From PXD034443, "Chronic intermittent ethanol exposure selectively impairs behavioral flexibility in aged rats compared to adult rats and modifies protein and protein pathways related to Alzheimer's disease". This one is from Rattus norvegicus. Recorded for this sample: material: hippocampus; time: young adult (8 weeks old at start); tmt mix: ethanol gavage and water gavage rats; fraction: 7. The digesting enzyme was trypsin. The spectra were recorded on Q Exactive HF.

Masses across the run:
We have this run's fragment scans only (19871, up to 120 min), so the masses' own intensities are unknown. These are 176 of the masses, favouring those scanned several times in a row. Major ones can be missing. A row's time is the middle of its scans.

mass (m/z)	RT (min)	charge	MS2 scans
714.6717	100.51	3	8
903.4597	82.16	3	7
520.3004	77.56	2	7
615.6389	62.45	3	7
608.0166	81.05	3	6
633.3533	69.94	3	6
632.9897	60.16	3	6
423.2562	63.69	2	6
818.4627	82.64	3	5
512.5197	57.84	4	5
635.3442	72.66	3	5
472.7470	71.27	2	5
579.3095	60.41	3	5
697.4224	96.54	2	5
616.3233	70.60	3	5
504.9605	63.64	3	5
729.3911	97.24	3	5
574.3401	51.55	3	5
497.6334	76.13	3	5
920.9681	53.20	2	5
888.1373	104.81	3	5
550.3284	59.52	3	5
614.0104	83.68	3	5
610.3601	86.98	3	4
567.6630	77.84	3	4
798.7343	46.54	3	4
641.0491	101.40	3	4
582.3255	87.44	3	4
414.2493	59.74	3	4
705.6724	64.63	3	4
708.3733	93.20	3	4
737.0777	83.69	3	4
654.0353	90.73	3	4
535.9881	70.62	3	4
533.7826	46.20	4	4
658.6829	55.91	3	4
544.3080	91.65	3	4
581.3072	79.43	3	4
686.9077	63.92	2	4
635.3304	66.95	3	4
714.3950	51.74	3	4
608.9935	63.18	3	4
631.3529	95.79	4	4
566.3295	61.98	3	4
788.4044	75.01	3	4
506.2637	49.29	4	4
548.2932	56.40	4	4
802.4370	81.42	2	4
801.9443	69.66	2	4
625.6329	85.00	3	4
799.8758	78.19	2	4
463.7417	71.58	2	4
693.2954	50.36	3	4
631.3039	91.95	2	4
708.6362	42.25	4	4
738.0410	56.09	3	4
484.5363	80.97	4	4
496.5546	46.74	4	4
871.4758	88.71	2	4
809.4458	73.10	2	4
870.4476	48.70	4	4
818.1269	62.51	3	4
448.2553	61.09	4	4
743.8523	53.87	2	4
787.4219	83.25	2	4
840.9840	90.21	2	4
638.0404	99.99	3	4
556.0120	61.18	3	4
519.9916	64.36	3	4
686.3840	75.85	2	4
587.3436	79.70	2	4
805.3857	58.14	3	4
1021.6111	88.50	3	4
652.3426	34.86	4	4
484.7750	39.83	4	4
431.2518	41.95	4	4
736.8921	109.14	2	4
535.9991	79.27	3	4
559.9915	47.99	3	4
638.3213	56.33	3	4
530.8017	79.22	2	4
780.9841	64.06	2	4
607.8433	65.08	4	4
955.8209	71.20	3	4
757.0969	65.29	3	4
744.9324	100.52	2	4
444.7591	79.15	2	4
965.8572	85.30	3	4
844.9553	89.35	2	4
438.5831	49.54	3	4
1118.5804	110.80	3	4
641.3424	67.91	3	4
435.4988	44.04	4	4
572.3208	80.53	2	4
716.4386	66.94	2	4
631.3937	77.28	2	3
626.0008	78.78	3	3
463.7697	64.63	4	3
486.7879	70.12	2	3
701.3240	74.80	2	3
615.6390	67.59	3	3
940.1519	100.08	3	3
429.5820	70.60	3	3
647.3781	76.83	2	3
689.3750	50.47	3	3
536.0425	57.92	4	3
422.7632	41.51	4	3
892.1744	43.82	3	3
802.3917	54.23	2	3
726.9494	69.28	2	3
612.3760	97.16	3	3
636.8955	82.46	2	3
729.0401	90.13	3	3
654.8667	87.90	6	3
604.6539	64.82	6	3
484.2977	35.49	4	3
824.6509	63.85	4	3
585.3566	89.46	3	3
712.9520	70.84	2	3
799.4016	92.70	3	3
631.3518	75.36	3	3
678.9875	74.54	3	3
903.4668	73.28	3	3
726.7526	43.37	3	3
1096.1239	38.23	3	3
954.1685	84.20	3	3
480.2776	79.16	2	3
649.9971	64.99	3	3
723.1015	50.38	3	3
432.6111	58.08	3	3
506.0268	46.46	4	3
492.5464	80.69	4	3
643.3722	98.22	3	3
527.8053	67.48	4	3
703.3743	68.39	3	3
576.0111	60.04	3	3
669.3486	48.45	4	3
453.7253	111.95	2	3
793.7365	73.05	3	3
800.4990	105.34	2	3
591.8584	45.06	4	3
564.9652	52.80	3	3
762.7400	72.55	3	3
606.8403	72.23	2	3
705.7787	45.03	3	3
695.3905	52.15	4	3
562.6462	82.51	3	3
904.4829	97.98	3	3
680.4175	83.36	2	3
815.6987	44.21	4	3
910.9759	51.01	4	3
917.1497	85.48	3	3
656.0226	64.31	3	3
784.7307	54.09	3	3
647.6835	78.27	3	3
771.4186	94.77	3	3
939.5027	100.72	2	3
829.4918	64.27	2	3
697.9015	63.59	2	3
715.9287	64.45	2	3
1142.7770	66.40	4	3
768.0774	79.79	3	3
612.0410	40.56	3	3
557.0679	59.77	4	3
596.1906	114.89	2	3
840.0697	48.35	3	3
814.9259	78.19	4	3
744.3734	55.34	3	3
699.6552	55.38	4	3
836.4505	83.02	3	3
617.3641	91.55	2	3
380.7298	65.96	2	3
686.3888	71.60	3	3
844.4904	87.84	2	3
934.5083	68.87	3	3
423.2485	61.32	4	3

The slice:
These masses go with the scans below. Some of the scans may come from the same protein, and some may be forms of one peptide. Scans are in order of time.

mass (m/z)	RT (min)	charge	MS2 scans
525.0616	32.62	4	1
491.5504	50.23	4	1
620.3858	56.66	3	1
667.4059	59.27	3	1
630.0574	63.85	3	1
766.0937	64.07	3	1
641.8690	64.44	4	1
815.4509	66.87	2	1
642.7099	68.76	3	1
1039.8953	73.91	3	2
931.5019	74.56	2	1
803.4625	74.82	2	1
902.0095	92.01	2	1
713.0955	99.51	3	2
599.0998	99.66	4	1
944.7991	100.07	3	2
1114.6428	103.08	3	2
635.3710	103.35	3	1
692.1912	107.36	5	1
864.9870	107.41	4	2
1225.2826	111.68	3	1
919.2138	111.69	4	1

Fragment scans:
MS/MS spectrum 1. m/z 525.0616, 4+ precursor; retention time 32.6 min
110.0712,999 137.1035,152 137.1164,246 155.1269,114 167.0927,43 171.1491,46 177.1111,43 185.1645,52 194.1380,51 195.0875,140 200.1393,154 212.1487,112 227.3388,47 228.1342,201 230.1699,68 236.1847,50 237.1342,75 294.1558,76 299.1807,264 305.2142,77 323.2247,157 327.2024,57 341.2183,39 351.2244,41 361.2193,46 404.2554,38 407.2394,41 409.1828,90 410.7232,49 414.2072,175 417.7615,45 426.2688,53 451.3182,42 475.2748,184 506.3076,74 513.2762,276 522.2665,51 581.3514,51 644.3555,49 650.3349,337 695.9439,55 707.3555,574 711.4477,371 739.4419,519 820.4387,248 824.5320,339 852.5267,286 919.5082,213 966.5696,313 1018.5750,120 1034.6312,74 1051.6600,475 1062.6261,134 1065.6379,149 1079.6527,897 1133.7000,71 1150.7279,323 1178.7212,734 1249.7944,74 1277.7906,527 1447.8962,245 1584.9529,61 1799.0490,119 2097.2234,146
Peaks accounted for: nothing assigned
Proposed sequence: no peptide assigned

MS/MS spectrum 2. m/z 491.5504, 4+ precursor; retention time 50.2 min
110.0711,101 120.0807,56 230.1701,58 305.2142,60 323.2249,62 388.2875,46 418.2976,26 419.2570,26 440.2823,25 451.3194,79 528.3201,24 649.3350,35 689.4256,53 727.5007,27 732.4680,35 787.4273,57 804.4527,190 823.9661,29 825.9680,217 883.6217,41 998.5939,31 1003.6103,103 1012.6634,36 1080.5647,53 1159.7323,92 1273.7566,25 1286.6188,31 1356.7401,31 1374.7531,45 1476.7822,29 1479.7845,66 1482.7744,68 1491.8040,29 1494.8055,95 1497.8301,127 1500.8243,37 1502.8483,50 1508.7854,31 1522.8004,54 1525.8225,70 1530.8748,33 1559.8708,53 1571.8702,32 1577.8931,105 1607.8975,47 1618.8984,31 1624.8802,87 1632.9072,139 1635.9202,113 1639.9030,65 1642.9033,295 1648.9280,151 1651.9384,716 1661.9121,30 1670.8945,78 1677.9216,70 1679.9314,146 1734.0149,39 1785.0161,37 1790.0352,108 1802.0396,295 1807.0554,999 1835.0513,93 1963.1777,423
Peaks accounted for:
* 451.3194 = y(1)
* 883.6217 = y(2)
* 1012.6634 = y(3)
* 1159.7323 = y(4)
* 418.2976 = b(1)
* 689.4256 = b(3)
* 804.4527 = b(4)
* 1080.5647 = b(6)
* 787.4273 = b(4)-NH3
* 1963.1777 = prec
* 120.0807 = F immonium
* 305.2142 = whole tag
Proposed sequence: [TMTpro]-LRDDFEK[TMTpro]K[TMTpro], 90%
Source protein: Thyroid hormone receptor-associated protein 3 (Thrap3, Q5M7V8)

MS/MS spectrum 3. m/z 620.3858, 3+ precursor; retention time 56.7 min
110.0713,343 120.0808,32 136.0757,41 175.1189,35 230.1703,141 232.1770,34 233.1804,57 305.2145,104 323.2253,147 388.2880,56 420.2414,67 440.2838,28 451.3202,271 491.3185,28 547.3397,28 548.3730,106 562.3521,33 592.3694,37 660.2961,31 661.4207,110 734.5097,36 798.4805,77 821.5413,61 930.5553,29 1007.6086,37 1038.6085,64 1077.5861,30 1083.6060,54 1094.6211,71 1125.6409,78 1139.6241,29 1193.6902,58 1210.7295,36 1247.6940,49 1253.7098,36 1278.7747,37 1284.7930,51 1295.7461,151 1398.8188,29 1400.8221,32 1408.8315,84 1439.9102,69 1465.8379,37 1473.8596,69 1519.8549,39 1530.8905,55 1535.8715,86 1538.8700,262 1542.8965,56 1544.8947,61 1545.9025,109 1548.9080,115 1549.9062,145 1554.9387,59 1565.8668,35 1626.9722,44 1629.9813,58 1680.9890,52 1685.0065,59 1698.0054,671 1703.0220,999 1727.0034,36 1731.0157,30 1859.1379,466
Peaks accounted for:
* 451.3202 = y(1)
* 734.5097 = y(4)
* 821.5413 = y(5)
* 1007.6086 = y(7)
* 1439.9102 = y(8)
* 420.2414 = b(1)
* 1038.6085 = b(4)
* 1125.6409 = b(5)
* 1295.7461 = b(7)
* 1408.8315 = b(8)
* 1859.1379 = prec
* 305.2145 = whole tag
Proposed sequence: [TMTpro]-DK[TMTpro]GESLGIK[TMTpro], 85%
Source protein: Cysteine and glycine-rich protein 1 (Csrp1, P47875)

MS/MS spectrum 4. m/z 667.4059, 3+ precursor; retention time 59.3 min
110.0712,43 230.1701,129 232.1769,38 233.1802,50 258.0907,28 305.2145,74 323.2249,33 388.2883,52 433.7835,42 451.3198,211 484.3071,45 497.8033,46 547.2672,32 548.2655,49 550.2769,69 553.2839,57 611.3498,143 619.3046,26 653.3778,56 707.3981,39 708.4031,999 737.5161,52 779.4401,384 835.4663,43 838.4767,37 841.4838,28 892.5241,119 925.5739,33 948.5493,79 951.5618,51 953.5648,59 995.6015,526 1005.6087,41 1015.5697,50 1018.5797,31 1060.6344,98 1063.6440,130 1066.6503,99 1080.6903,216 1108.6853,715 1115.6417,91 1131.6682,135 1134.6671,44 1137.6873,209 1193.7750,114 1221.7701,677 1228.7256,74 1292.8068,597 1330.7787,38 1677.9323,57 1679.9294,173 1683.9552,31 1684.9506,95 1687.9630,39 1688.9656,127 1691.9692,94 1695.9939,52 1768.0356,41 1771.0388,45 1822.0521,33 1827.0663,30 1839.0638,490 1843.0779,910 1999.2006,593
Peaks accounted for:
* 451.3198 = y(1)
* 611.3498 = y(2)
* 708.4031 = y(3)
* 779.4401 = y(4)
* 892.5241 = y(5)
* 1005.6087 = y(6)
* 737.5161 = b(1)
* 433.7835 = b(2)++
* 995.6015 = b(3)
* 1108.6853 = b(4)
* 1221.7701 = b(5)
* 1292.8068 = b(6)
* 1080.6903 = a(4)
* 1193.7750 = a(5)
* 258.0907 = int. PC[Carbamidomethyl]
* 305.2145 = whole tag
Proposed sequence: [TMTpro]-K[TMTpro]EEIIAPC[Carbamidomethyl]K[TMTpro], 99%
Source protein: Rho-associated protein kinase 2 (Rock2, Q62868)

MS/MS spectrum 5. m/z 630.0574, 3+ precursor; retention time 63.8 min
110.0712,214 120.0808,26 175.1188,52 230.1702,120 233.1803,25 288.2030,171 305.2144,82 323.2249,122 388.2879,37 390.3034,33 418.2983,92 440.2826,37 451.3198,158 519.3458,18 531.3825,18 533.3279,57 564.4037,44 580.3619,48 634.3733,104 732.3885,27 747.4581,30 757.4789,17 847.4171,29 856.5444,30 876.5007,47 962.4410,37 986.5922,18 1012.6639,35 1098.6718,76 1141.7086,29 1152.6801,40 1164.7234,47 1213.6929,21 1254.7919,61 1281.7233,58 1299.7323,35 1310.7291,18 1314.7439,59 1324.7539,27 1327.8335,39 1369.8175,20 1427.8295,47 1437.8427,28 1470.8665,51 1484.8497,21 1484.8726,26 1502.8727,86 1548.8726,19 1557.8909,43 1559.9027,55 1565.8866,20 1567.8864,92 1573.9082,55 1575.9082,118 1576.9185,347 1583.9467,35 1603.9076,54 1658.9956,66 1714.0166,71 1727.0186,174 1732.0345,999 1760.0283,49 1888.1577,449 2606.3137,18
Peaks accounted for:
* 451.3198 = y(1)
* 580.3619 = y(2)
* 1012.6639 = y(3)
* 1141.7086 = y(4)
* 1254.7919 = y(5)
* 1369.8175 = y(6)
* 1470.8665 = y(7)
* 418.2983 = b(1)
* 519.3458 = b(2)
* 634.3733 = b(3)
* 747.4581 = b(4)
* 876.5007 = b(5)
* 1437.8427 = b(7)
* 390.3034 = a(1)
* 1888.1577 = prec
* 305.2144 = whole tag
Proposed sequence: [TMTpro]-LTDLEK[TMTpro]EK[TMTpro], 90%
Source protein: Rho-associated protein kinase 2 (Rock2, Q62868)

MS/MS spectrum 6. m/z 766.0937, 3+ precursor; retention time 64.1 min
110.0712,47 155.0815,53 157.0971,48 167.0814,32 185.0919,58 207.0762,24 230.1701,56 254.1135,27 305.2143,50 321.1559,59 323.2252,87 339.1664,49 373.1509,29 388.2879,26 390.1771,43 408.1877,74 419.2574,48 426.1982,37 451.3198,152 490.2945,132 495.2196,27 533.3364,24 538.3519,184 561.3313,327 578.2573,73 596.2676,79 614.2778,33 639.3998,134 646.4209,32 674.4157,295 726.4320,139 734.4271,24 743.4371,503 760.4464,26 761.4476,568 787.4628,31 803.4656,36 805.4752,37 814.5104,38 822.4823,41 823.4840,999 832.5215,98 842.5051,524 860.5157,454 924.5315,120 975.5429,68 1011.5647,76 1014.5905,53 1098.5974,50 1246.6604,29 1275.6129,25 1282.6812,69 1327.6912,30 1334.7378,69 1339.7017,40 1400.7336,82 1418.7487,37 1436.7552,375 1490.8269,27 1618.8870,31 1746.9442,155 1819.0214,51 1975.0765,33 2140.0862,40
Peaks accounted for:
* 451.3198 = y(1)
* 538.3519 = y(2)
* 639.3998 = y(3)
* 726.4320 = y(4)
* 823.4840 = y(5)
* 924.5315 = y(6)
* 1011.5647 = y(7)
* 1098.5974 = y(8)
* 1282.6812 = y(10)
* 1339.7017 = y(11)
* 1436.7552 = y(12)
* 419.2574 = b(1)
* 490.2945 = b(2)
* 561.3313 = b(3)
* 674.4157 = b(4)
* 761.4476 = b(5)
* 860.5157 = b(6)
* 1014.5905 = b(8)
* 805.4752 = y(5)-H2O
* 1418.7487 = y(12)-H2O
* 743.4371 = b(5)-H2O
* 842.5051 = b(6)-H2O
* 533.3364 = a(3)
* 646.4209 = a(4)
* 832.5215 = a(6)
* 155.0815 = int. PG
* 157.0971 = int. PS-CO
* 167.0814 = int. PS-H2O
* 185.0919 = int. PS
* 339.1664 = int. PGPS
* 426.1982 = int. PGPSS
* 305.2143 = whole tag
Proposed sequence: [TMTpro]-NAAISVPGPSSSTPSTSK[TMTpro], 99%
Source protein: Protein phosphatase 4, regulatory subunit 4 (Ppp4r4, A0A8I6ADF5)

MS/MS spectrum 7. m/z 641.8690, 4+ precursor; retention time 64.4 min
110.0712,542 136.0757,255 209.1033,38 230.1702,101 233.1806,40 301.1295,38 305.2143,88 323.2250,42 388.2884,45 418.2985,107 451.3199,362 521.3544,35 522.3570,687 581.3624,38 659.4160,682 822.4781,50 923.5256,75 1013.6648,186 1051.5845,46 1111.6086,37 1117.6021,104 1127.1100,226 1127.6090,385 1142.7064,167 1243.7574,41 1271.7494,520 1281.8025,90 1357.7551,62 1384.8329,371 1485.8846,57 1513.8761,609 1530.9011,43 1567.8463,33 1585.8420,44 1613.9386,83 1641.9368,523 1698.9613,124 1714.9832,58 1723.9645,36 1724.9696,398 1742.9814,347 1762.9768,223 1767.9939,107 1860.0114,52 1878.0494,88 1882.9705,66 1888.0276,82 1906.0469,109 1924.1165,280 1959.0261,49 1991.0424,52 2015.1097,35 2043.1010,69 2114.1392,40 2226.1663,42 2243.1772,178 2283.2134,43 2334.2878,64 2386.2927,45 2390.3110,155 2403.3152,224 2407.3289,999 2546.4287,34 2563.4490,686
Peaks accounted for:
* 451.3199 = y(1)
* 522.3570 = y(2)
* 659.4160 = y(3)
* 822.4781 = y(4)
* 923.5256 = y(5)
* 1051.5845 = y(6)
* 418.2985 = b(1)
* 581.3624 = b(2)
* 1013.6648 = b(3)
* 1142.7064 = b(4)
* 1271.7494 = b(5)
* 1384.8329 = b(6)
* 1513.8761 = b(7)
* 1641.9368 = b(8)
* 1742.9814 = b(9)
* 1906.0469 = b(10)
* 2043.1010 = b(11)
* 2114.1392 = b(12)
* 1724.9696 = b(9)-H2O
* 1888.0276 = b(10)-H2O
* 1243.7574 = a(5)
* 1485.8846 = a(7)
* 1613.9386 = a(8)
* 1714.9832 = a(9)
* 1878.0494 = a(10)
* 2015.1097 = a(11)
* 209.1033 = int. HA
* 301.1295 = int. YH
* 110.0712 = H immonium
* 136.0757 = Y immonium
* 305.2143 = whole tag
Proposed sequence: [TMTpro]-LYK[TMTpro]EELEQTYHAK[TMTpro], 99%
Source protein: Lamin-B1 (Lmnb1, P70615)

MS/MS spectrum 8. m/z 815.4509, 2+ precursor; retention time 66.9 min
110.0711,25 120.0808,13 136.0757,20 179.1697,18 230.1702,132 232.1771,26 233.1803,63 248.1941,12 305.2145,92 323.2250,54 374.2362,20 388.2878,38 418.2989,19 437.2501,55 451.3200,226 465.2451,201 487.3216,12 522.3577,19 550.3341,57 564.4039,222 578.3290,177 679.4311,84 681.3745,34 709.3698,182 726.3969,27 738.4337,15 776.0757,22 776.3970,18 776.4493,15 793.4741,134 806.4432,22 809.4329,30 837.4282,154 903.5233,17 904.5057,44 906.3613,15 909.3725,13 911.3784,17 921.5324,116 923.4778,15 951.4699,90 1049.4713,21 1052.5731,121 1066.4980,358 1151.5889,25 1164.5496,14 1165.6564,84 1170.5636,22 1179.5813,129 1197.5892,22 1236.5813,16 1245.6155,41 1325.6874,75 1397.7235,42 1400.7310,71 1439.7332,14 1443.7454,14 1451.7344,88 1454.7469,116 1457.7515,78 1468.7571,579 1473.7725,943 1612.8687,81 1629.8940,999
Peaks accounted for:
* 451.3200 = y(1)
* 564.4039 = y(2)
* 679.4311 = y(3)
* 793.4741 = y(4)
* 921.5324 = y(5)
* 1052.5731 = y(6)
* 1165.6564 = y(7)
* 465.2451 = b(1)
* 578.3290 = b(2)
* 709.3698 = b(3)
* 837.4282 = b(4)
* 951.4699 = b(5)
* 1066.4980 = b(6)
* 1179.5813 = b(7)
* 776.4493 = y(4)-NH3
* 903.5233 = y(5)-H2O
* 904.5057 = y(5)-NH3
* 1049.4713 = b(6)-NH3
* 437.2501 = a(1)
* 550.3341 = a(2)
* 681.3745 = a(3)
* 809.4329 = a(4)
* 923.4778 = a(5)
* 1151.5889 = a(7)
* 806.4432 = prec-H2O++
* 1629.8940 = prec
* 305.2145 = whole tag
Proposed sequence: [TMTpro]-C[Carbamidomethyl]LMQNDLK[TMTpro], 99%
Source protein: Rho-associated protein kinase 2 (Rock2, Q62868)

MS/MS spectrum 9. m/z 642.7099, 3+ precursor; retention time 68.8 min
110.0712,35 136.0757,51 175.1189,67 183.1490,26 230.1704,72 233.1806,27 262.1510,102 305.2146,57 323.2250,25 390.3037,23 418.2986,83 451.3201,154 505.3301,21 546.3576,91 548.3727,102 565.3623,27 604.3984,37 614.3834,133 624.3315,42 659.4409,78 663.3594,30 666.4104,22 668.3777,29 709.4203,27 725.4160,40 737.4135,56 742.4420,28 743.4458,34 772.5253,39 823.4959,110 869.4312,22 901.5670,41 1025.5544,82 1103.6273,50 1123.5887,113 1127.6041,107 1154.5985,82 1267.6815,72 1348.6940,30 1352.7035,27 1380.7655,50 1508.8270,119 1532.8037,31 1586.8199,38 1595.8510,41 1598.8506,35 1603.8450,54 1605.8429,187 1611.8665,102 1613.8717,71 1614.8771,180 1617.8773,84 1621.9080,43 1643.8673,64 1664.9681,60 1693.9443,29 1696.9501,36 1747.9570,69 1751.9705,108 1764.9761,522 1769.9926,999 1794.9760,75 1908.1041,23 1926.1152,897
Peaks accounted for:
* 175.1189 = y(1)
* 262.1510 = y(2)
* 823.4959 = y(4)
* 1025.5544 = y(6)
* 1154.5985 = y(7)
* 1267.6815 = y(8)
* 1380.7655 = y(9)
* 1508.8270 = y(10)
* 418.2986 = b(1)
* 546.3576 = b(2)
* 659.4409 = b(3)
* 772.5253 = b(4)
* 901.5670 = b(5)
* 1103.6273 = b(7)
* 1664.9681 = b(9)
* 390.3037 = a(1)
* 1926.1152 = prec
* 305.2146 = whole tag
Proposed sequence: [TMTpro]-LQLLESDK[TMTpro]ESR, 99%
Source protein: Poly [ADP-ribose] polymerase 1 (Parp1, P27008)

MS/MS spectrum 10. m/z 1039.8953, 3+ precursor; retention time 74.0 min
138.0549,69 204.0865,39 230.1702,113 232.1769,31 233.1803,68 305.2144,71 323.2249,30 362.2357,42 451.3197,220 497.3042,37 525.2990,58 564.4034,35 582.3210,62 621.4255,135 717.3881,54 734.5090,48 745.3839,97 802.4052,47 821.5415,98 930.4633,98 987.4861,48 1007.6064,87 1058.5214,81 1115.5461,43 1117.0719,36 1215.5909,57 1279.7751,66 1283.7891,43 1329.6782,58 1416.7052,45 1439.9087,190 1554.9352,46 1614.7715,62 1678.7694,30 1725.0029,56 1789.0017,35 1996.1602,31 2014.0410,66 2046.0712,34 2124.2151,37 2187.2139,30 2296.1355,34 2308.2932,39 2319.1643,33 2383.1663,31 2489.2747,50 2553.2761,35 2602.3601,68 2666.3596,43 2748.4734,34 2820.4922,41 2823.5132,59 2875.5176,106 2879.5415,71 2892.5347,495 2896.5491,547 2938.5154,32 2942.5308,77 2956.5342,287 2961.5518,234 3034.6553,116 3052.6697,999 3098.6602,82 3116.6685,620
Compared with scan 3, the neutral mass is about 1258.53 Da heavier. Shared peaks include that scan's y(1), y(4), y(5), y(7) and y(8). Shifted by that mass: that scan's b(1) to 1678.7694 (b(14) here).
Peaks accounted for:
* 451.3197 = y(1)
* 564.4034 = y(2)
* 621.4255 = y(3)
* 734.5090 = y(4)
* 821.5415 = y(5)
* 1007.6064 = y(7)
* 1439.9087 = y(8)
* 1554.9352 = y(9)
* 1789.0017 = y(11)
* 362.2357 = b(1)
* 525.2990 = b(2)
* 582.3210 = b(3)
* 745.3839 = b(4)
* 802.4052 = b(5)
* 930.4633 = b(6)
* 987.4861 = b(7)
* 1058.5214 = b(8)
* 1115.5461 = b(9)
* 1329.6782 = b(11)
* 1416.7052 = b(12)
* 1678.7694 = b(14)
* 1725.0029 = y(11)-CH4SO
* 1996.1602 = y(14)-CH4SO
* 2124.2151 = y(16)-CH4SO
* 1614.7715 = b(14)-CH4SO
* 497.3042 = a(2)
* 717.3881 = a(4)
* 305.2144 = whole tag
Proposed sequence: [TMTpro]-GYGYGQGAGTLSM[Oxidation]DK[TMTpro]GESLGIK[TMTpro], 99%
Source protein: Cysteine and glycine-rich protein 1 (Csrp1, P47875)

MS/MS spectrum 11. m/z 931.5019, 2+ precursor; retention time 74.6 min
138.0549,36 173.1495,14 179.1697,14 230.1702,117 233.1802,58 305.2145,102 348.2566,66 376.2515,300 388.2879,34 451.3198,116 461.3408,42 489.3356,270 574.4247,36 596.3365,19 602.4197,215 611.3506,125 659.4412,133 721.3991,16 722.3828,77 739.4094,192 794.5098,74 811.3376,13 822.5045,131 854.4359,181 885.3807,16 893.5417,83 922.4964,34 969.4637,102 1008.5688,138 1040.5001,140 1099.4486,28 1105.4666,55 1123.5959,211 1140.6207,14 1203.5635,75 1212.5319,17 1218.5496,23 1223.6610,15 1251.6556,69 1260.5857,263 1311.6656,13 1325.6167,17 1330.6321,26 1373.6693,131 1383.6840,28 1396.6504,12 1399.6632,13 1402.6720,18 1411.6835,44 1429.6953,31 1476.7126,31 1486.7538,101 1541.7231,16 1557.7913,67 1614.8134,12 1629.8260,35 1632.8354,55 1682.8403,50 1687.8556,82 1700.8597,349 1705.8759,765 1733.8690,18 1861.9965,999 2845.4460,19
Peaks accounted for:
* 451.3198 = y(1)
* 611.3506 = y(2)
* 739.4094 = y(3)
* 854.4359 = y(4)
* 969.4637 = y(5)
* 1040.5001 = y(6)
* 1203.5635 = y(7)
* 1260.5857 = y(8)
* 1373.6693 = y(9)
* 1486.7538 = y(10)
* 376.2515 = b(1)
* 489.3356 = b(2)
* 602.4197 = b(3)
* 659.4412 = b(4)
* 822.5045 = b(5)
* 893.5417 = b(6)
* 1008.5688 = b(7)
* 1123.5959 = b(8)
* 1251.6556 = b(9)
* 1411.6835 = b(10)
* 721.3991 = y(3)-H2O
* 722.3828 = y(3)-NH3
* 348.2566 = a(1)
* 461.3408 = a(2)
* 574.4247 = a(3)
* 794.5098 = a(5)
* 1223.6610 = a(9)
* 1383.6840 = a(10)
* 922.4964 = prec-H2O++
* 1861.9965 = prec
* 305.2145 = whole tag
Proposed sequence: [TMTpro]-ALLGYADDQC[Carbamidomethyl]K[TMTpro], 99%
Source protein: Glyoxalase domain-containing protein 4 (Glod4, Q5I0D1)

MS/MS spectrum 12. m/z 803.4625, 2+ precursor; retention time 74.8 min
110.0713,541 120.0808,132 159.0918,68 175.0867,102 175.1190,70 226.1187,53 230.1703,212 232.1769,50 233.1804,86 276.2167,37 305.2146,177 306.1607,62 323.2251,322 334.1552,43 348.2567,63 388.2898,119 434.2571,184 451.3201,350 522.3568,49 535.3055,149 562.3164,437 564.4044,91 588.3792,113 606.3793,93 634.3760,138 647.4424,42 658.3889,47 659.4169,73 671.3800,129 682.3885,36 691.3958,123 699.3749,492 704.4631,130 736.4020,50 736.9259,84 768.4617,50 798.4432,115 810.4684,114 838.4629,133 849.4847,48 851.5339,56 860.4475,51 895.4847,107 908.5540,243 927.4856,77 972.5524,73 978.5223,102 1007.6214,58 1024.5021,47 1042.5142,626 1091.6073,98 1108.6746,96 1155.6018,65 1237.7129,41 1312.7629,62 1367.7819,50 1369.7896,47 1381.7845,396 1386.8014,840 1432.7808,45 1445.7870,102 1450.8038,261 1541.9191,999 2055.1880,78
Peaks accounted for:
* 451.3201 = y(1)
* 564.4044 = y(2)
* 768.4617 = y(4)
* 972.5524 = y(6)
* 434.2571 = b(1)
* 535.3055 = b(2)
* 634.3760 = b(3)
* 691.3958 = b(4)
* 838.4629 = b(5)
* 895.4847 = b(6)
* 1042.5142 = b(7)
* 1155.6018 = b(8)
* 647.4424 = y(3)-CH4SO
* 704.4631 = y(4)-CH4SO
* 851.5339 = y(5)-CH4SO
* 908.5540 = y(6)-CH4SO
* 1007.6214 = y(7)-CH4SO
* 1108.6746 = y(8)-CH4SO
* 978.5223 = b(7)-CH4SO
* 1024.5021 = b(7)-H2O
* 1091.6073 = b(8)-CH4SO
* 606.3793 = a(3)
* 810.4684 = a(5)
* 120.0808 = F immonium
* 305.2146 = whole tag
Proposed sequence: [TMTpro]-ETVGFGM[Oxidation]LK[TMTpro], 99%
Source protein: Late endosomal/lysosomal adaptor, MAPK and MTOR activator 2 (Lamtor2, A0A1B0GWT7)

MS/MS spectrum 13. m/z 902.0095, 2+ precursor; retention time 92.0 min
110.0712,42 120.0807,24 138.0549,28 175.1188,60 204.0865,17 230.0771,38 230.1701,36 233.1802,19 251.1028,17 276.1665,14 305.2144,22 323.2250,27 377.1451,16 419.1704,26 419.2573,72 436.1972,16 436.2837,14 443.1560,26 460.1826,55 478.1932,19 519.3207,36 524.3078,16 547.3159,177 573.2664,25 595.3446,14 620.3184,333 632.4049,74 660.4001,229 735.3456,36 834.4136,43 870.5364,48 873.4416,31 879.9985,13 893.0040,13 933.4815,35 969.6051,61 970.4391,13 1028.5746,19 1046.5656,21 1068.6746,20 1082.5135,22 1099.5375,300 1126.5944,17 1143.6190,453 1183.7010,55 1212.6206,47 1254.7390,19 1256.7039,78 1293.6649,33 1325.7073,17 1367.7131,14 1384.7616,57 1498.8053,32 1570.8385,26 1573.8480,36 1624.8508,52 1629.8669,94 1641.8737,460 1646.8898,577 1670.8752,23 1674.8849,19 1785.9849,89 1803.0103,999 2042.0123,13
Peaks accounted for:
* 175.1188 = y(1)
* 276.1665 = y(2)
* 436.1972 = y(3)
* 620.3184 = y(5)
* 735.3456 = y(6)
* 834.4136 = y(7)
* 933.4815 = y(8)
* 1046.5656 = y(9)
* 1143.6190 = y(10)
* 1256.7039 = y(11)
* 1384.7616 = y(12)
* 419.2573 = b(1)
* 547.3159 = b(2)
* 660.4001 = b(3)
* 870.5364 = b(5)
* 969.6051 = b(6)
* 1068.6746 = b(7)
* 1183.7010 = b(8)
* 1254.7390 = b(9)
* 419.1704 = y(3)-NH3
* 1126.5944 = y(10)-NH3
* 519.3207 = a(2)
* 632.4049 = a(3)
* 893.0040 = prec-H2O++
* 1803.0103 = prec
* 460.1826 = int. DAIC[Carbamidomethyl]
* 524.3078 = int. PLVVD
* 595.3446 = int. PLVVDA
* 305.2144 = whole tag
Proposed sequence: [TMTpro]-NQLPLVVDAIC[Carbamidomethyl]TR, 99%
Source protein: Ankyrin repeat and FYVE domain containing 1 (Ankfy1, A0A8I5Y6Q8)

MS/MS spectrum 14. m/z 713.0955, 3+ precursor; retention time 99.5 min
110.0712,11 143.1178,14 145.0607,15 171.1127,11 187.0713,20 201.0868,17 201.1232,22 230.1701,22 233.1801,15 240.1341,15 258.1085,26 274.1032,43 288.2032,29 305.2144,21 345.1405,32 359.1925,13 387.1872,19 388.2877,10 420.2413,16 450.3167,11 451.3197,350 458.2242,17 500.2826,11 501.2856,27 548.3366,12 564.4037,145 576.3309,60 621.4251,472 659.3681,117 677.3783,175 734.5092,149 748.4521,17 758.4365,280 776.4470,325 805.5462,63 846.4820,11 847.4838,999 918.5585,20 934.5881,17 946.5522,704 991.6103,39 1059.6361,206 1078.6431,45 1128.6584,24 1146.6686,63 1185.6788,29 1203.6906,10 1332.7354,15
Peaks accounted for:
* 451.3197 = y(1)
* 564.4037 = y(2)
* 621.4251 = y(3)
* 734.5092 = y(4)
* 805.5462 = y(5)
* 934.5881 = y(6)
* 991.6103 = y(7)
* 1078.6431 = y(8)
* 420.2413 = b(1)
* 576.3309 = b(3)
* 677.3783 = b(4)
* 776.4470 = b(5)
* 847.4838 = b(6)
* 946.5522 = b(7)
* 1059.6361 = b(8)
* 1146.6686 = b(9)
* 1203.6906 = b(10)
* 1332.7354 = b(11)
* 659.3681 = b(4)-H2O
* 758.4365 = b(5)-H2O
* 1128.6584 = b(9)-H2O
* 1185.6788 = b(10)-H2O
* 548.3366 = a(3)
* 748.4521 = a(5)
* 918.5585 = a(7)
* 143.1178 = int. VA-CO
* 145.0607 = int. SG
* 171.1127 = int. VA
* 187.0713 = int. GE
* 201.0868 = int. EA
* 201.1232 = int. VT
* 258.1085 = int. GEA
* 274.1032 = int. SGE
* 345.1405 = int. SGEA
* 387.1872 = int. ISGE
* 305.2144 = whole tag
Proposed sequence: [TMTpro]-DGVTVAVISGEALGIK[TMTpro], 99%
Source protein: Pirin (Pir, Q5M827)

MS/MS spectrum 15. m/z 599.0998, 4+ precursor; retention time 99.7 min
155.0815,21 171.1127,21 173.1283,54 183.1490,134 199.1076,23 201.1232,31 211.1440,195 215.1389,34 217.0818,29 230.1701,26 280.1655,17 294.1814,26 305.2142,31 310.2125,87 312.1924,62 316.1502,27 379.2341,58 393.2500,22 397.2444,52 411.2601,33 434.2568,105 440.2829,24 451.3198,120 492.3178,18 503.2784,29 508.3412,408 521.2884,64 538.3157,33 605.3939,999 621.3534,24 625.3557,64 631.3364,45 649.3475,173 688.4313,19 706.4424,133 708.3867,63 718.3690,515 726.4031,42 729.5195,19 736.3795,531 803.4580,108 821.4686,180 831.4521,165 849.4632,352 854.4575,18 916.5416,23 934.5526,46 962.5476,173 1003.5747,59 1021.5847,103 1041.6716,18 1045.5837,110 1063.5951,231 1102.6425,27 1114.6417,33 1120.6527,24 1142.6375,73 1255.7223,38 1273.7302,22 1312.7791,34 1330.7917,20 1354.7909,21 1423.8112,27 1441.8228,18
Peaks accounted for:
* 451.3198 = y(1)
* 508.3412 = y(2)
* 605.3939 = y(3)
* 706.4424 = y(4)
* 821.4686 = y(5)
* 934.5526 = y(6)
* 1021.5847 = y(7)
* 1120.6527 = y(8)
* 1330.7917 = y(10)
* 434.2568 = b(1)
* 521.2884 = b(2)
* 649.3475 = b(3)
* 736.3795 = b(4)
* 849.4632 = b(5)
* 962.5476 = b(6)
* 1063.5951 = b(7)
* 1273.7302 = b(9)
* 688.4313 = y(4)-H2O
* 803.4580 = y(5)-H2O
* 916.5416 = y(6)-H2O
* 1003.5747 = y(7)-H2O
* 1102.6425 = y(8)-H2O
* 1312.7791 = y(10)-H2O
* 503.2784 = b(2)-H2O
* 631.3364 = b(3)-H2O
* 718.3690 = b(4)-H2O
* 831.4521 = b(5)-H2O
* 1045.5837 = b(7)-H2O
* 1142.6375 = b(8)-H2O
* 1255.7223 = b(9)-H2O
* 1354.7909 = b(10)-H2O
* 1441.8228 = b(11)-H2O
* 621.3534 = a(3)
* 708.3867 = a(4)
* 155.0815 = int. PG
* 171.1127 = int. TP-CO
* 173.1283 = int. SI-CO
* 183.1490 = int. PL-CO
* 199.1076 = int. TP
* 201.1232 = int. SI
* 211.1440 = int. PL
* 215.1389 = int. LT
* 217.0818 = int. DT
* 294.1814 = int. LTP-H2O
* 310.2125 = int. PLV
* 312.1924 = int. LTP
* 316.1502 = int. SLD
* 397.2444 = int. PLVS
* 411.2601 = int. TPLV
* 625.3557 = int. PLVSLD
* 305.2142 = whole tag
Proposed sequence: [TMTpro]-ESQSILTPLVSLDTPGK[TMTpro], 99%
Source protein: Glyoxalase domain-containing protein 4 (Glod4, Q5I0D1)

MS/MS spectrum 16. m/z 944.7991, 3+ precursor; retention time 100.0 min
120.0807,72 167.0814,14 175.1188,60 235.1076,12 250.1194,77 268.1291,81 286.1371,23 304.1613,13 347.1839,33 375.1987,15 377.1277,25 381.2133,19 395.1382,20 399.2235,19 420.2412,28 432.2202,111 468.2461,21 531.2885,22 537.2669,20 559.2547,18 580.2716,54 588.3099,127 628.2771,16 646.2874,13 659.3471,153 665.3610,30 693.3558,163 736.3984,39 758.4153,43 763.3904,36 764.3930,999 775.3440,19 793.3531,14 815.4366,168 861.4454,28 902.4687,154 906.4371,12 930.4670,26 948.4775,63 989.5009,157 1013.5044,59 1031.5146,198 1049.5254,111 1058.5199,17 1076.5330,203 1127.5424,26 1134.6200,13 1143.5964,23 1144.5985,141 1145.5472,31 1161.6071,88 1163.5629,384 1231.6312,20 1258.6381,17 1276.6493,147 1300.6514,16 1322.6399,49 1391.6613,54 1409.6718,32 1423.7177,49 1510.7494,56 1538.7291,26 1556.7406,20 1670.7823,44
Peaks accounted for:
* 175.1188 = y(1)
* 304.1613 = y(2)
* 375.1987 = y(3)
* 432.2202 = y(4)
* 531.2885 = y(5)
* 588.3099 = y(6)
* 659.3471 = y(7)
* 758.4153 = y(8)
* 815.4366 = y(9)
* 902.4687 = y(10)
* 989.5009 = y(11)
* 1076.5330 = y(12)
* 1163.5629 = y(13)
* 1276.6493 = y(14)
* 1423.7177 = y(15)
* 1510.7494 = y(16)
* 1670.7823 = y(17)
* 420.2412 = b(1)
* 580.2716 = b(2)
* 693.3558 = b(3)
* 764.3930 = b(4)
* 861.4454 = b(5)
* 948.4775 = b(6)
* 1049.5254 = b(7)
* 1322.6399 = b(9)
* 1409.6718 = b(10)
* 1556.7406 = b(11)
* 1058.5199 = y(12)-H2O
* 1145.5472 = y(13)-H2O
* 1258.6381 = y(14)-H2O
* 930.4670 = b(6)-H2O
* 1031.5146 = b(7)-H2O
* 1144.5985 = b(8)-H2O
* 1391.6613 = b(10)-H2O
* 1538.7291 = b(11)-H2O
* 665.3610 = a(3)
* 736.3984 = a(4)
* 235.1076 = int. SF
* 268.1291 = int. PST-H2O
* 286.1371 = int. PST
* 377.1277 = int. C[Carbamidomethyl]SF-H2O
* 395.1382 = int. C[Carbamidomethyl]SF
* 399.2235 = int. PSTL
* 559.2547 = int. PSTLC[Carbamidomethyl]
* 646.2874 = int. PSTLC[Carbamidomethyl]S
* 120.0807 = F immonium
Proposed sequence: [TMTpro]-DC[Carbamidomethyl]LAPSTLC[Carbamidomethyl]SFLSSSSGVAGVGAER, 99%
Source protein: calcium/calmodulin-dependent protein kinase (Camk1d, A6JLY7)

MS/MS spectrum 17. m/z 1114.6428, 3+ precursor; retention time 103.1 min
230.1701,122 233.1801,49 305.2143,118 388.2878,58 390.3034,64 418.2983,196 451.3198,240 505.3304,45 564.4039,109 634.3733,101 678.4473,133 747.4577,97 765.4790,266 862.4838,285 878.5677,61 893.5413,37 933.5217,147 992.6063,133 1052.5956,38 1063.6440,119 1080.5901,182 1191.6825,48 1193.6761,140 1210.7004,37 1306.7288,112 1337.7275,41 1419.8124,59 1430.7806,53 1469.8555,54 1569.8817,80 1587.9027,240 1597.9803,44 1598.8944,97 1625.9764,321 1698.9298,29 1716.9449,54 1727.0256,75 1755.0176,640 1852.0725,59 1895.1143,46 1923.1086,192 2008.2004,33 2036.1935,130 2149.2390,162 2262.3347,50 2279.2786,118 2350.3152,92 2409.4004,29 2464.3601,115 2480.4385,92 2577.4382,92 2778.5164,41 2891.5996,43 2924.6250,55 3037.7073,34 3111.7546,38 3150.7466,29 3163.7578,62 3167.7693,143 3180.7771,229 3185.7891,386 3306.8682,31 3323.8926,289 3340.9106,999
Peaks accounted for:
* 451.3198 = y(1)
* 564.4039 = y(2)
* 678.4473 = y(3)
* 765.4790 = y(4)
* 878.5677 = y(5)
* 992.6063 = y(6)
* 1063.6440 = y(7)
* 1306.7288 = y(9)
* 1419.8124 = y(10)
* 1587.9027 = y(12)
* 1716.9449 = y(13)
* 2149.2390 = y(14)
* 2262.3347 = y(15)
* 2409.4004 = y(16)
* 2480.4385 = y(17)
* 2924.6250 = y(21)
* 418.2983 = b(1)
* 505.3304 = b(2)
* 634.3733 = b(3)
* 747.4577 = b(4)
* 862.4838 = b(5)
* 933.5217 = b(6)
* 1080.5901 = b(7)
* 1193.6761 = b(8)
* 1625.9764 = b(9)
* 1755.0176 = b(10)
* 1852.0725 = b(11)
* 1923.1086 = b(12)
* 2036.1935 = b(13)
* 2279.2786 = b(15)
* 2350.3152 = b(16)
* 2464.3601 = b(17)
* 2577.4382 = b(18)
* 2778.5164 = b(20)
* 2891.5996 = b(21)
* 1569.8817 = y(12)-H2O
* 1698.9298 = y(13)-H2O
* 390.3034 = a(1)
* 1052.5956 = a(7)
* 1597.9803 = a(9)
* 1727.0256 = a(10)
* 1895.1143 = a(12)
* 2008.2004 = a(13)
* 305.2143 = whole tag
Proposed sequence: [TMTpro]-ISELDAFLK[TMTpro]EPALNEANLSNLK[TMTpro], 99%
Source protein: Proteasome activator complex subunit 1 (Psme1, Q63797)

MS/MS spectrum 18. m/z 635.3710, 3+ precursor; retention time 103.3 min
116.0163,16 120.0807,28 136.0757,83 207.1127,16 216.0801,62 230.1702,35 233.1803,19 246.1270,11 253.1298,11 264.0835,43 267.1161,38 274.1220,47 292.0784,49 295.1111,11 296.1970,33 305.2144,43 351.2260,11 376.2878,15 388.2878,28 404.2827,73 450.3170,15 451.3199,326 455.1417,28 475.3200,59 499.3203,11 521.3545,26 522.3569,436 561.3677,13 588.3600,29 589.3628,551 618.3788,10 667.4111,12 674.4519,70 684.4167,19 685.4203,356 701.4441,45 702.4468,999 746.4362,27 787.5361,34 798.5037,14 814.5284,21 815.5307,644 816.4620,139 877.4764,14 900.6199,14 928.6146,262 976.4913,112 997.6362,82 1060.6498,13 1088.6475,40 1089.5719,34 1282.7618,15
Peaks accounted for:
* 451.3199 = y(1)
* 522.3569 = y(2)
* 685.4203 = y(3)
* 816.4620 = y(4)
* 976.4913 = y(5)
* 1089.5719 = y(6)
* 404.2827 = b(1)
* 475.3200 = b(2)
* 589.3628 = b(3)
* 702.4468 = b(4)
* 815.5307 = b(5)
* 928.6146 = b(6)
* 1088.6475 = b(7)
* 667.4111 = y(3)-H2O
* 798.5037 = b(5)-NH3
* 376.2878 = a(1)
* 561.3677 = a(3)
* 674.4519 = a(4)
* 787.5361 = a(5)
* 900.6199 = a(6)
* 1060.6498 = a(7)
* 246.1270 = int. LC[Carbamidomethyl]-CO
* 264.0835 = int. C[Carbamidomethyl]M-CO
* 267.1161 = int. MY-CO
* 274.1220 = int. LC[Carbamidomethyl]
* 292.0784 = int. C[Carbamidomethyl]M
* 295.1111 = int. MY
* 455.1417 = int. C[Carbamidomethyl]MY
* 136.0757 = Y immonium
* 305.2144 = whole tag
Proposed sequence: [TMTpro]-VANLLLC[Carbamidomethyl]MYAK[TMTpro], 99%
Source protein: Late endosomal/lysosomal adaptor, MAPK and MTOR activator 2 (Lamtor2, A0A1B0GWT7)

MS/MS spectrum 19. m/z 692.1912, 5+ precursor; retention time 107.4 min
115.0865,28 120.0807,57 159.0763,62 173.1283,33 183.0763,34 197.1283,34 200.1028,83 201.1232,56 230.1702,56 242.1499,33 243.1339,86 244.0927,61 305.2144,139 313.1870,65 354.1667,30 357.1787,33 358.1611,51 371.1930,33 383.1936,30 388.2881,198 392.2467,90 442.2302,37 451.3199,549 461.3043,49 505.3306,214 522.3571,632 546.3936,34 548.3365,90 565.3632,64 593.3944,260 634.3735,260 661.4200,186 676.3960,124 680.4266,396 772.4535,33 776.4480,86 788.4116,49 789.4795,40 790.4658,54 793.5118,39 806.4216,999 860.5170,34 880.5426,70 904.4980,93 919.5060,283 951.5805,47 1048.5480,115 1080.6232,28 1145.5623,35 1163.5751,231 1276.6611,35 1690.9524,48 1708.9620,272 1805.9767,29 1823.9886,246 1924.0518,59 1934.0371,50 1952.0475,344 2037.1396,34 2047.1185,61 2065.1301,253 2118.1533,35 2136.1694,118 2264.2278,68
Peaks accounted for:
* 451.3199 = y(1)
* 522.3571 = y(2)
* 593.3944 = y(3)
* 680.4266 = y(4)
* 793.5118 = y(5)
* 880.5426 = y(6)
* 951.5805 = y(7)
* 1080.6232 = y(8)
* 392.2467 = b(1)
* 505.3306 = b(2)
* 634.3735 = b(3)
* 806.4216 = b(5)
* 919.5060 = b(6)
* 1048.5480 = b(7)
* 1163.5751 = b(8)
* 1276.6611 = b(9)
* 1708.9620 = b(10)
* 1823.9886 = b(11)
* 1952.0475 = b(12)
* 2065.1301 = b(13)
* 2136.1694 = b(14)
* 2264.2278 = b(15)
* 788.4116 = b(5)-H2O
* 1145.5623 = b(8)-H2O
* 1690.9524 = b(10)-H2O
* 1805.9767 = b(11)-H2O
* 1934.0371 = b(12)-H2O
* 2047.1185 = b(13)-H2O
* 2118.1533 = b(14)-H2O
* 1924.0518 = a(12)
* 2037.1396 = a(13)
* 159.0763 = int. AS
* 173.1283 = int. SL-CO
* 200.1028 = int. AQ
* 201.1232 = int. SL
* 242.1499 = int. QI
* 243.1339 = int. LE
* 244.0927 = int. DQ
* 313.1870 = int. QIA
* 357.1787 = int. DQI
* 358.1611 = int. DLE
* 371.1930 = int. QLE
* 442.2302 = int. AQLE
* 546.3936 = int. LK[TMTpro]
* 548.3365 = int. K[TMTpro]D
* 661.4200 = int. DLK[TMTpro]
* 676.3960 = int. K[TMTpro]DQ
* 776.4480 = int. DLK[TMTpro]D
* 789.4795 = int. LK[TMTpro]DQ
* 790.4658 = int. EDLK[TMTpro]
* 305.2144 = whole tag
Proposed sequence: [TMTpro]-SLEGDLEDLK[TMTpro]DQIAQLEASLSAAK[TMTpro], 99%
Source protein: Lamin-B1 (Lmnb1, P70615)

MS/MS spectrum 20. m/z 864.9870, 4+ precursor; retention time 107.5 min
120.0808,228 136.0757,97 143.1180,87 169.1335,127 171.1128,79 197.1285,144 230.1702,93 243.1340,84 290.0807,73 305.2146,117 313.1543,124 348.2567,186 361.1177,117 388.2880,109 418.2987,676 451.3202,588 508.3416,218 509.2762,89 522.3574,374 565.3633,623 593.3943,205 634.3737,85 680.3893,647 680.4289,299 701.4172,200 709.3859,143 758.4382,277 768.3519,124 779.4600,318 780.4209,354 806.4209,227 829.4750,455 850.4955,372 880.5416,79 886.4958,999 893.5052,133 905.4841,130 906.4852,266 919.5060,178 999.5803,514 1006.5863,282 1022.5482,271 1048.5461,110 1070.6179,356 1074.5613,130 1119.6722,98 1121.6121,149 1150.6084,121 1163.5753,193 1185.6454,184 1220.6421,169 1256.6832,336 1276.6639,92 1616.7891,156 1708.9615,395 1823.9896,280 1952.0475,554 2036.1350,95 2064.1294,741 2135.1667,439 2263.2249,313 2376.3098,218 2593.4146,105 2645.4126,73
The same neutral mass as scan 19, in a different charge state and at about the same time. The peaks in common include that scan's b(10), b(11), b(12), y(1), y(2), y(3), y(4) and y(6).
Peaks accounted for:
* 451.3202 = y(1)
* 522.3574 = y(2)
* 593.3943 = y(3)
* 680.4289 = y(4)
* 880.5416 = y(6)
* 634.3737 = b(3)
* 806.4209 = b(5)
* 919.5060 = b(6)
* 1048.5461 = b(7)
* 1163.5753 = b(8)
* 1276.6639 = b(9)
* 1708.9615 = b(10)
* 1823.9896 = b(11)
* 1952.0475 = b(12)
* 305.2146 = whole tag
Proposed sequence: [TMTpro]-SLEGDLEDLK[TMTpro]DQIAQLEASLSAAK[TMTpro], 99%
Source protein: Lamin-B1 (Lmnb1, P70615)

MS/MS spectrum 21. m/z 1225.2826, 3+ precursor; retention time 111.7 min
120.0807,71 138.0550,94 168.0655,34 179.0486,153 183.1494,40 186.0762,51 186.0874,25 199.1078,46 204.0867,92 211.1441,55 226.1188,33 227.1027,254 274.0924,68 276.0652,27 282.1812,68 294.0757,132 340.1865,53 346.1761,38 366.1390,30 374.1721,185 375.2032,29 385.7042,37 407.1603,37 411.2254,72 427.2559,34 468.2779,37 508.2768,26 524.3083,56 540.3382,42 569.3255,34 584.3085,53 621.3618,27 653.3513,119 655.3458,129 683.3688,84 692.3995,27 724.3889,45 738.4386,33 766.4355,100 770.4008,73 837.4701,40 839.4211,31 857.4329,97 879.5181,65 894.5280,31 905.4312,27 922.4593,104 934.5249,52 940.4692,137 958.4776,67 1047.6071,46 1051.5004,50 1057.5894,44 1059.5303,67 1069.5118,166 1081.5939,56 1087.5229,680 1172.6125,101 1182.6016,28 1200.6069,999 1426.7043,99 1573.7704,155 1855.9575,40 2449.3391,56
Peaks accounted for:
* 179.0486 = y(1)
* 294.0757 = y(2)
* 407.1603 = y(3)
* 468.2779 = b(1)
* 569.3255 = b(2)
* 683.3688 = b(3)
* 770.4008 = b(4)
* 857.4329 = b(5)
* 958.4776 = b(6)
* 1087.5229 = b(7)
* 1200.6069 = b(8)
* 1426.7043 = b(10)
* 1573.7704 = b(11)
* 276.0652 = y(2)-H2O
* 839.4211 = b(5)-H2O
* 940.4692 = b(6)-H2O
* 1069.5118 = b(7)-H2O
* 1182.6016 = b(8)-H2O
* 1059.5303 = a(7)
* 1172.6125 = a(8)
* 183.1494 = int. IP-CO
* 186.0874 = int. AN
* 199.1078 = int. PE-CO
* 211.1441 = int. IP
* 227.1027 = int. PE
* 282.1812 = int. PIA
* 340.1865 = int. EIP
* 374.1721 = int. PEF
* 375.2032 = int. NFL
* 411.2254 = int. IAPE
* 427.2559 = int. EIAL
* 508.2768 = int. PIAPE
* 524.3083 = int. PEIAL
* 584.3085 = int. PEFPI
* 621.3618 = int. PIAPEI
* 653.3513 = int. PEIALE
* 655.3458 = int. PEFPIA
* 120.0807 = F immonium
Proposed sequence: [TMTpro]-YTNSSTEIPEFPIAPEIALELLMAANFLDC[Carbamidomethyl], 90%
Source protein: Elongin-C (Eloc, P83941)

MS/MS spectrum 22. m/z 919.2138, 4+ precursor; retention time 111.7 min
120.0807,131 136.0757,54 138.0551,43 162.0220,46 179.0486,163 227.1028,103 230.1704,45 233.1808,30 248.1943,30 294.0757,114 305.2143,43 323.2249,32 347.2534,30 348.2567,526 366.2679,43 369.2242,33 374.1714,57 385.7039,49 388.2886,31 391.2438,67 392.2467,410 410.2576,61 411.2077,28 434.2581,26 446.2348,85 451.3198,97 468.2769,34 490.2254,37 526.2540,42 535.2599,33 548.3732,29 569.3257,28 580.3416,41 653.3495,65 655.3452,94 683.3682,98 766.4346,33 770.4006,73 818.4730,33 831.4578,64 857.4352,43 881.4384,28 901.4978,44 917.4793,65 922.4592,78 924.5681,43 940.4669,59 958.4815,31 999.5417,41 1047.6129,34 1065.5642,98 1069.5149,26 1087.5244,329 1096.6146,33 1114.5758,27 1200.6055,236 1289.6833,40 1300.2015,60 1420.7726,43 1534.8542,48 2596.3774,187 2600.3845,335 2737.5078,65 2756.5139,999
Same neutral mass as scan 21, at another charge and at about the same time. Recurring here: scan 21's b(3), b(4), b(5), b(6), b(7), b(8), y(1) and y(2).
Peaks accounted for:
* 179.0486 = y(1)
* 294.0757 = y(2)
* 468.2769 = b(1)
* 569.3257 = b(2)
* 683.3682 = b(3)
* 770.4006 = b(4)
* 857.4352 = b(5)
* 958.4815 = b(6)
* 1087.5244 = b(7)
* 1200.6055 = b(8)
* 940.4669 = b(6)-H2O
* 1069.5149 = b(7)-H2O
* 374.1714 = int. PEF
* 653.3495 = int. PEIALE
* 655.3452 = int. PEFPIA
* 120.0807 = F immonium
* 136.0757 = Y immonium
* 305.2143 = whole tag
Proposed sequence: [TMTpro]-YTNSSTEIPEFPIAPEIALELLMAANFLDC[Carbamidomethyl], 90%
Source protein: Elongin-C (Eloc, P83941)

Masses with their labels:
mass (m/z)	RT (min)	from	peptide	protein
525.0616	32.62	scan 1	unknown	-
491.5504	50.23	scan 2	[TMTpro]-LRDDFEK[TMTpro]K[TMTpro]	Thrap3
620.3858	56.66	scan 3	[TMTpro]-DK[TMTpro]GESLGIK[TMTpro]	Csrp1
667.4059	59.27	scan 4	[TMTpro]-K[TMTpro]EEIIAPC[Carbamidomethyl]K[TMTpro]	Rock2
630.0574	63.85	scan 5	[TMTpro]-LTDLEK[TMTpro]EK[TMTpro]	Rock2
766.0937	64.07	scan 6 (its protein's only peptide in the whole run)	[TMTpro]-NAAISVPGPSSSTPSTSK[TMTpro]	Ppp4r4 (rests on one peptide)
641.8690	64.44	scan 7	[TMTpro]-LYK[TMTpro]EELEQTYHAK[TMTpro]	Lmnb1
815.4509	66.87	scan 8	[TMTpro]-C[Carbamidomethyl]LMQNDLK[TMTpro]	Rock2
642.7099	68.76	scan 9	[TMTpro]-LQLLESDK[TMTpro]ESR	Parp1
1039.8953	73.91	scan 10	[TMTpro]-GYGYGQGAGTLSM[Oxidation]DK[TMTpro]GESLGIK[TMTpro]	Csrp1
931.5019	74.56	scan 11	[TMTpro]-ALLGYADDQC[Carbamidomethyl]K[TMTpro]	Glod4
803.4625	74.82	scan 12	[TMTpro]-ETVGFGM[Oxidation]LK[TMTpro]	Lamtor2
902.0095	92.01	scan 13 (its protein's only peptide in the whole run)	[TMTpro]-NQLPLVVDAIC[Carbamidomethyl]TR	Ankfy1 (rests on one peptide)
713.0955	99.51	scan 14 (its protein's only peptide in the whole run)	[TMTpro]-DGVTVAVISGEALGIK[TMTpro]	Pir (rests on one peptide)
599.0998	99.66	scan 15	[TMTpro]-ESQSILTPLVSLDTPGK[TMTpro]	Glod4
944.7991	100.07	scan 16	[TMTpro]-DC[Carbamidomethyl]LAPSTLC[Carbamidomethyl]SFLSSSSGVAGVGAER	Camk1d
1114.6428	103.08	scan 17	[TMTpro]-ISELDAFLK[TMTpro]EPALNEANLSNLK[TMTpro]	Psme1
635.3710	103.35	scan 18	[TMTpro]-VANLLLC[Carbamidomethyl]MYAK[TMTpro]	Lamtor2
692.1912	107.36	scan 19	[TMTpro]-SLEGDLEDLK[TMTpro]DQIAQLEASLSAAK[TMTpro]	Lmnb1
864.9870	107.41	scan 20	[TMTpro]-SLEGDLEDLK[TMTpro]DQIAQLEASLSAAK[TMTpro]	Lmnb1
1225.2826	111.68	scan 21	[TMTpro]-YTNSSTEIPEFPIAPEIALELLMAANFLDC[Carbamidomethyl]	Eloc
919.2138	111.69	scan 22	[TMTpro]-YTNSSTEIPEFPIAPEIALELLMAANFLDC[Carbamidomethyl]	Eloc

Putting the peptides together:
- Scans 3 and 10: 2 peptides of Cysteine and glycine-rich protein 1 (Csrp1, P47875). These scans cover residues 70-91 of its 193 residues.
- Scans 4, 5 and 8: 3 peptides of Rho-associated protein kinase 2 (Rock2, Q62868). These scans cover residues 676-683, 804-811 and 1308-1316 of its 1388 residues.
- Scans 7, 19 and 20: 2 peptides of Lamin-B1 (Lmnb1, P70615). These scans cover residues 158-181 and 259-271 of its 587 residues.
- Scans 11 and 15: 2 peptides of Glyoxalase domain-containing protein 4 (Glod4, Q5I0D1). These scans cover residues 173-183 and 221-237 of its 298 residues.
- Scans 12 and 18: 2 peptides of Late endosomal/lysosomal adaptor, MAPK and MTOR activator 2 (Lamtor2, A0A1B0GWT7). These scans cover residues 214-233 of its 253 residues.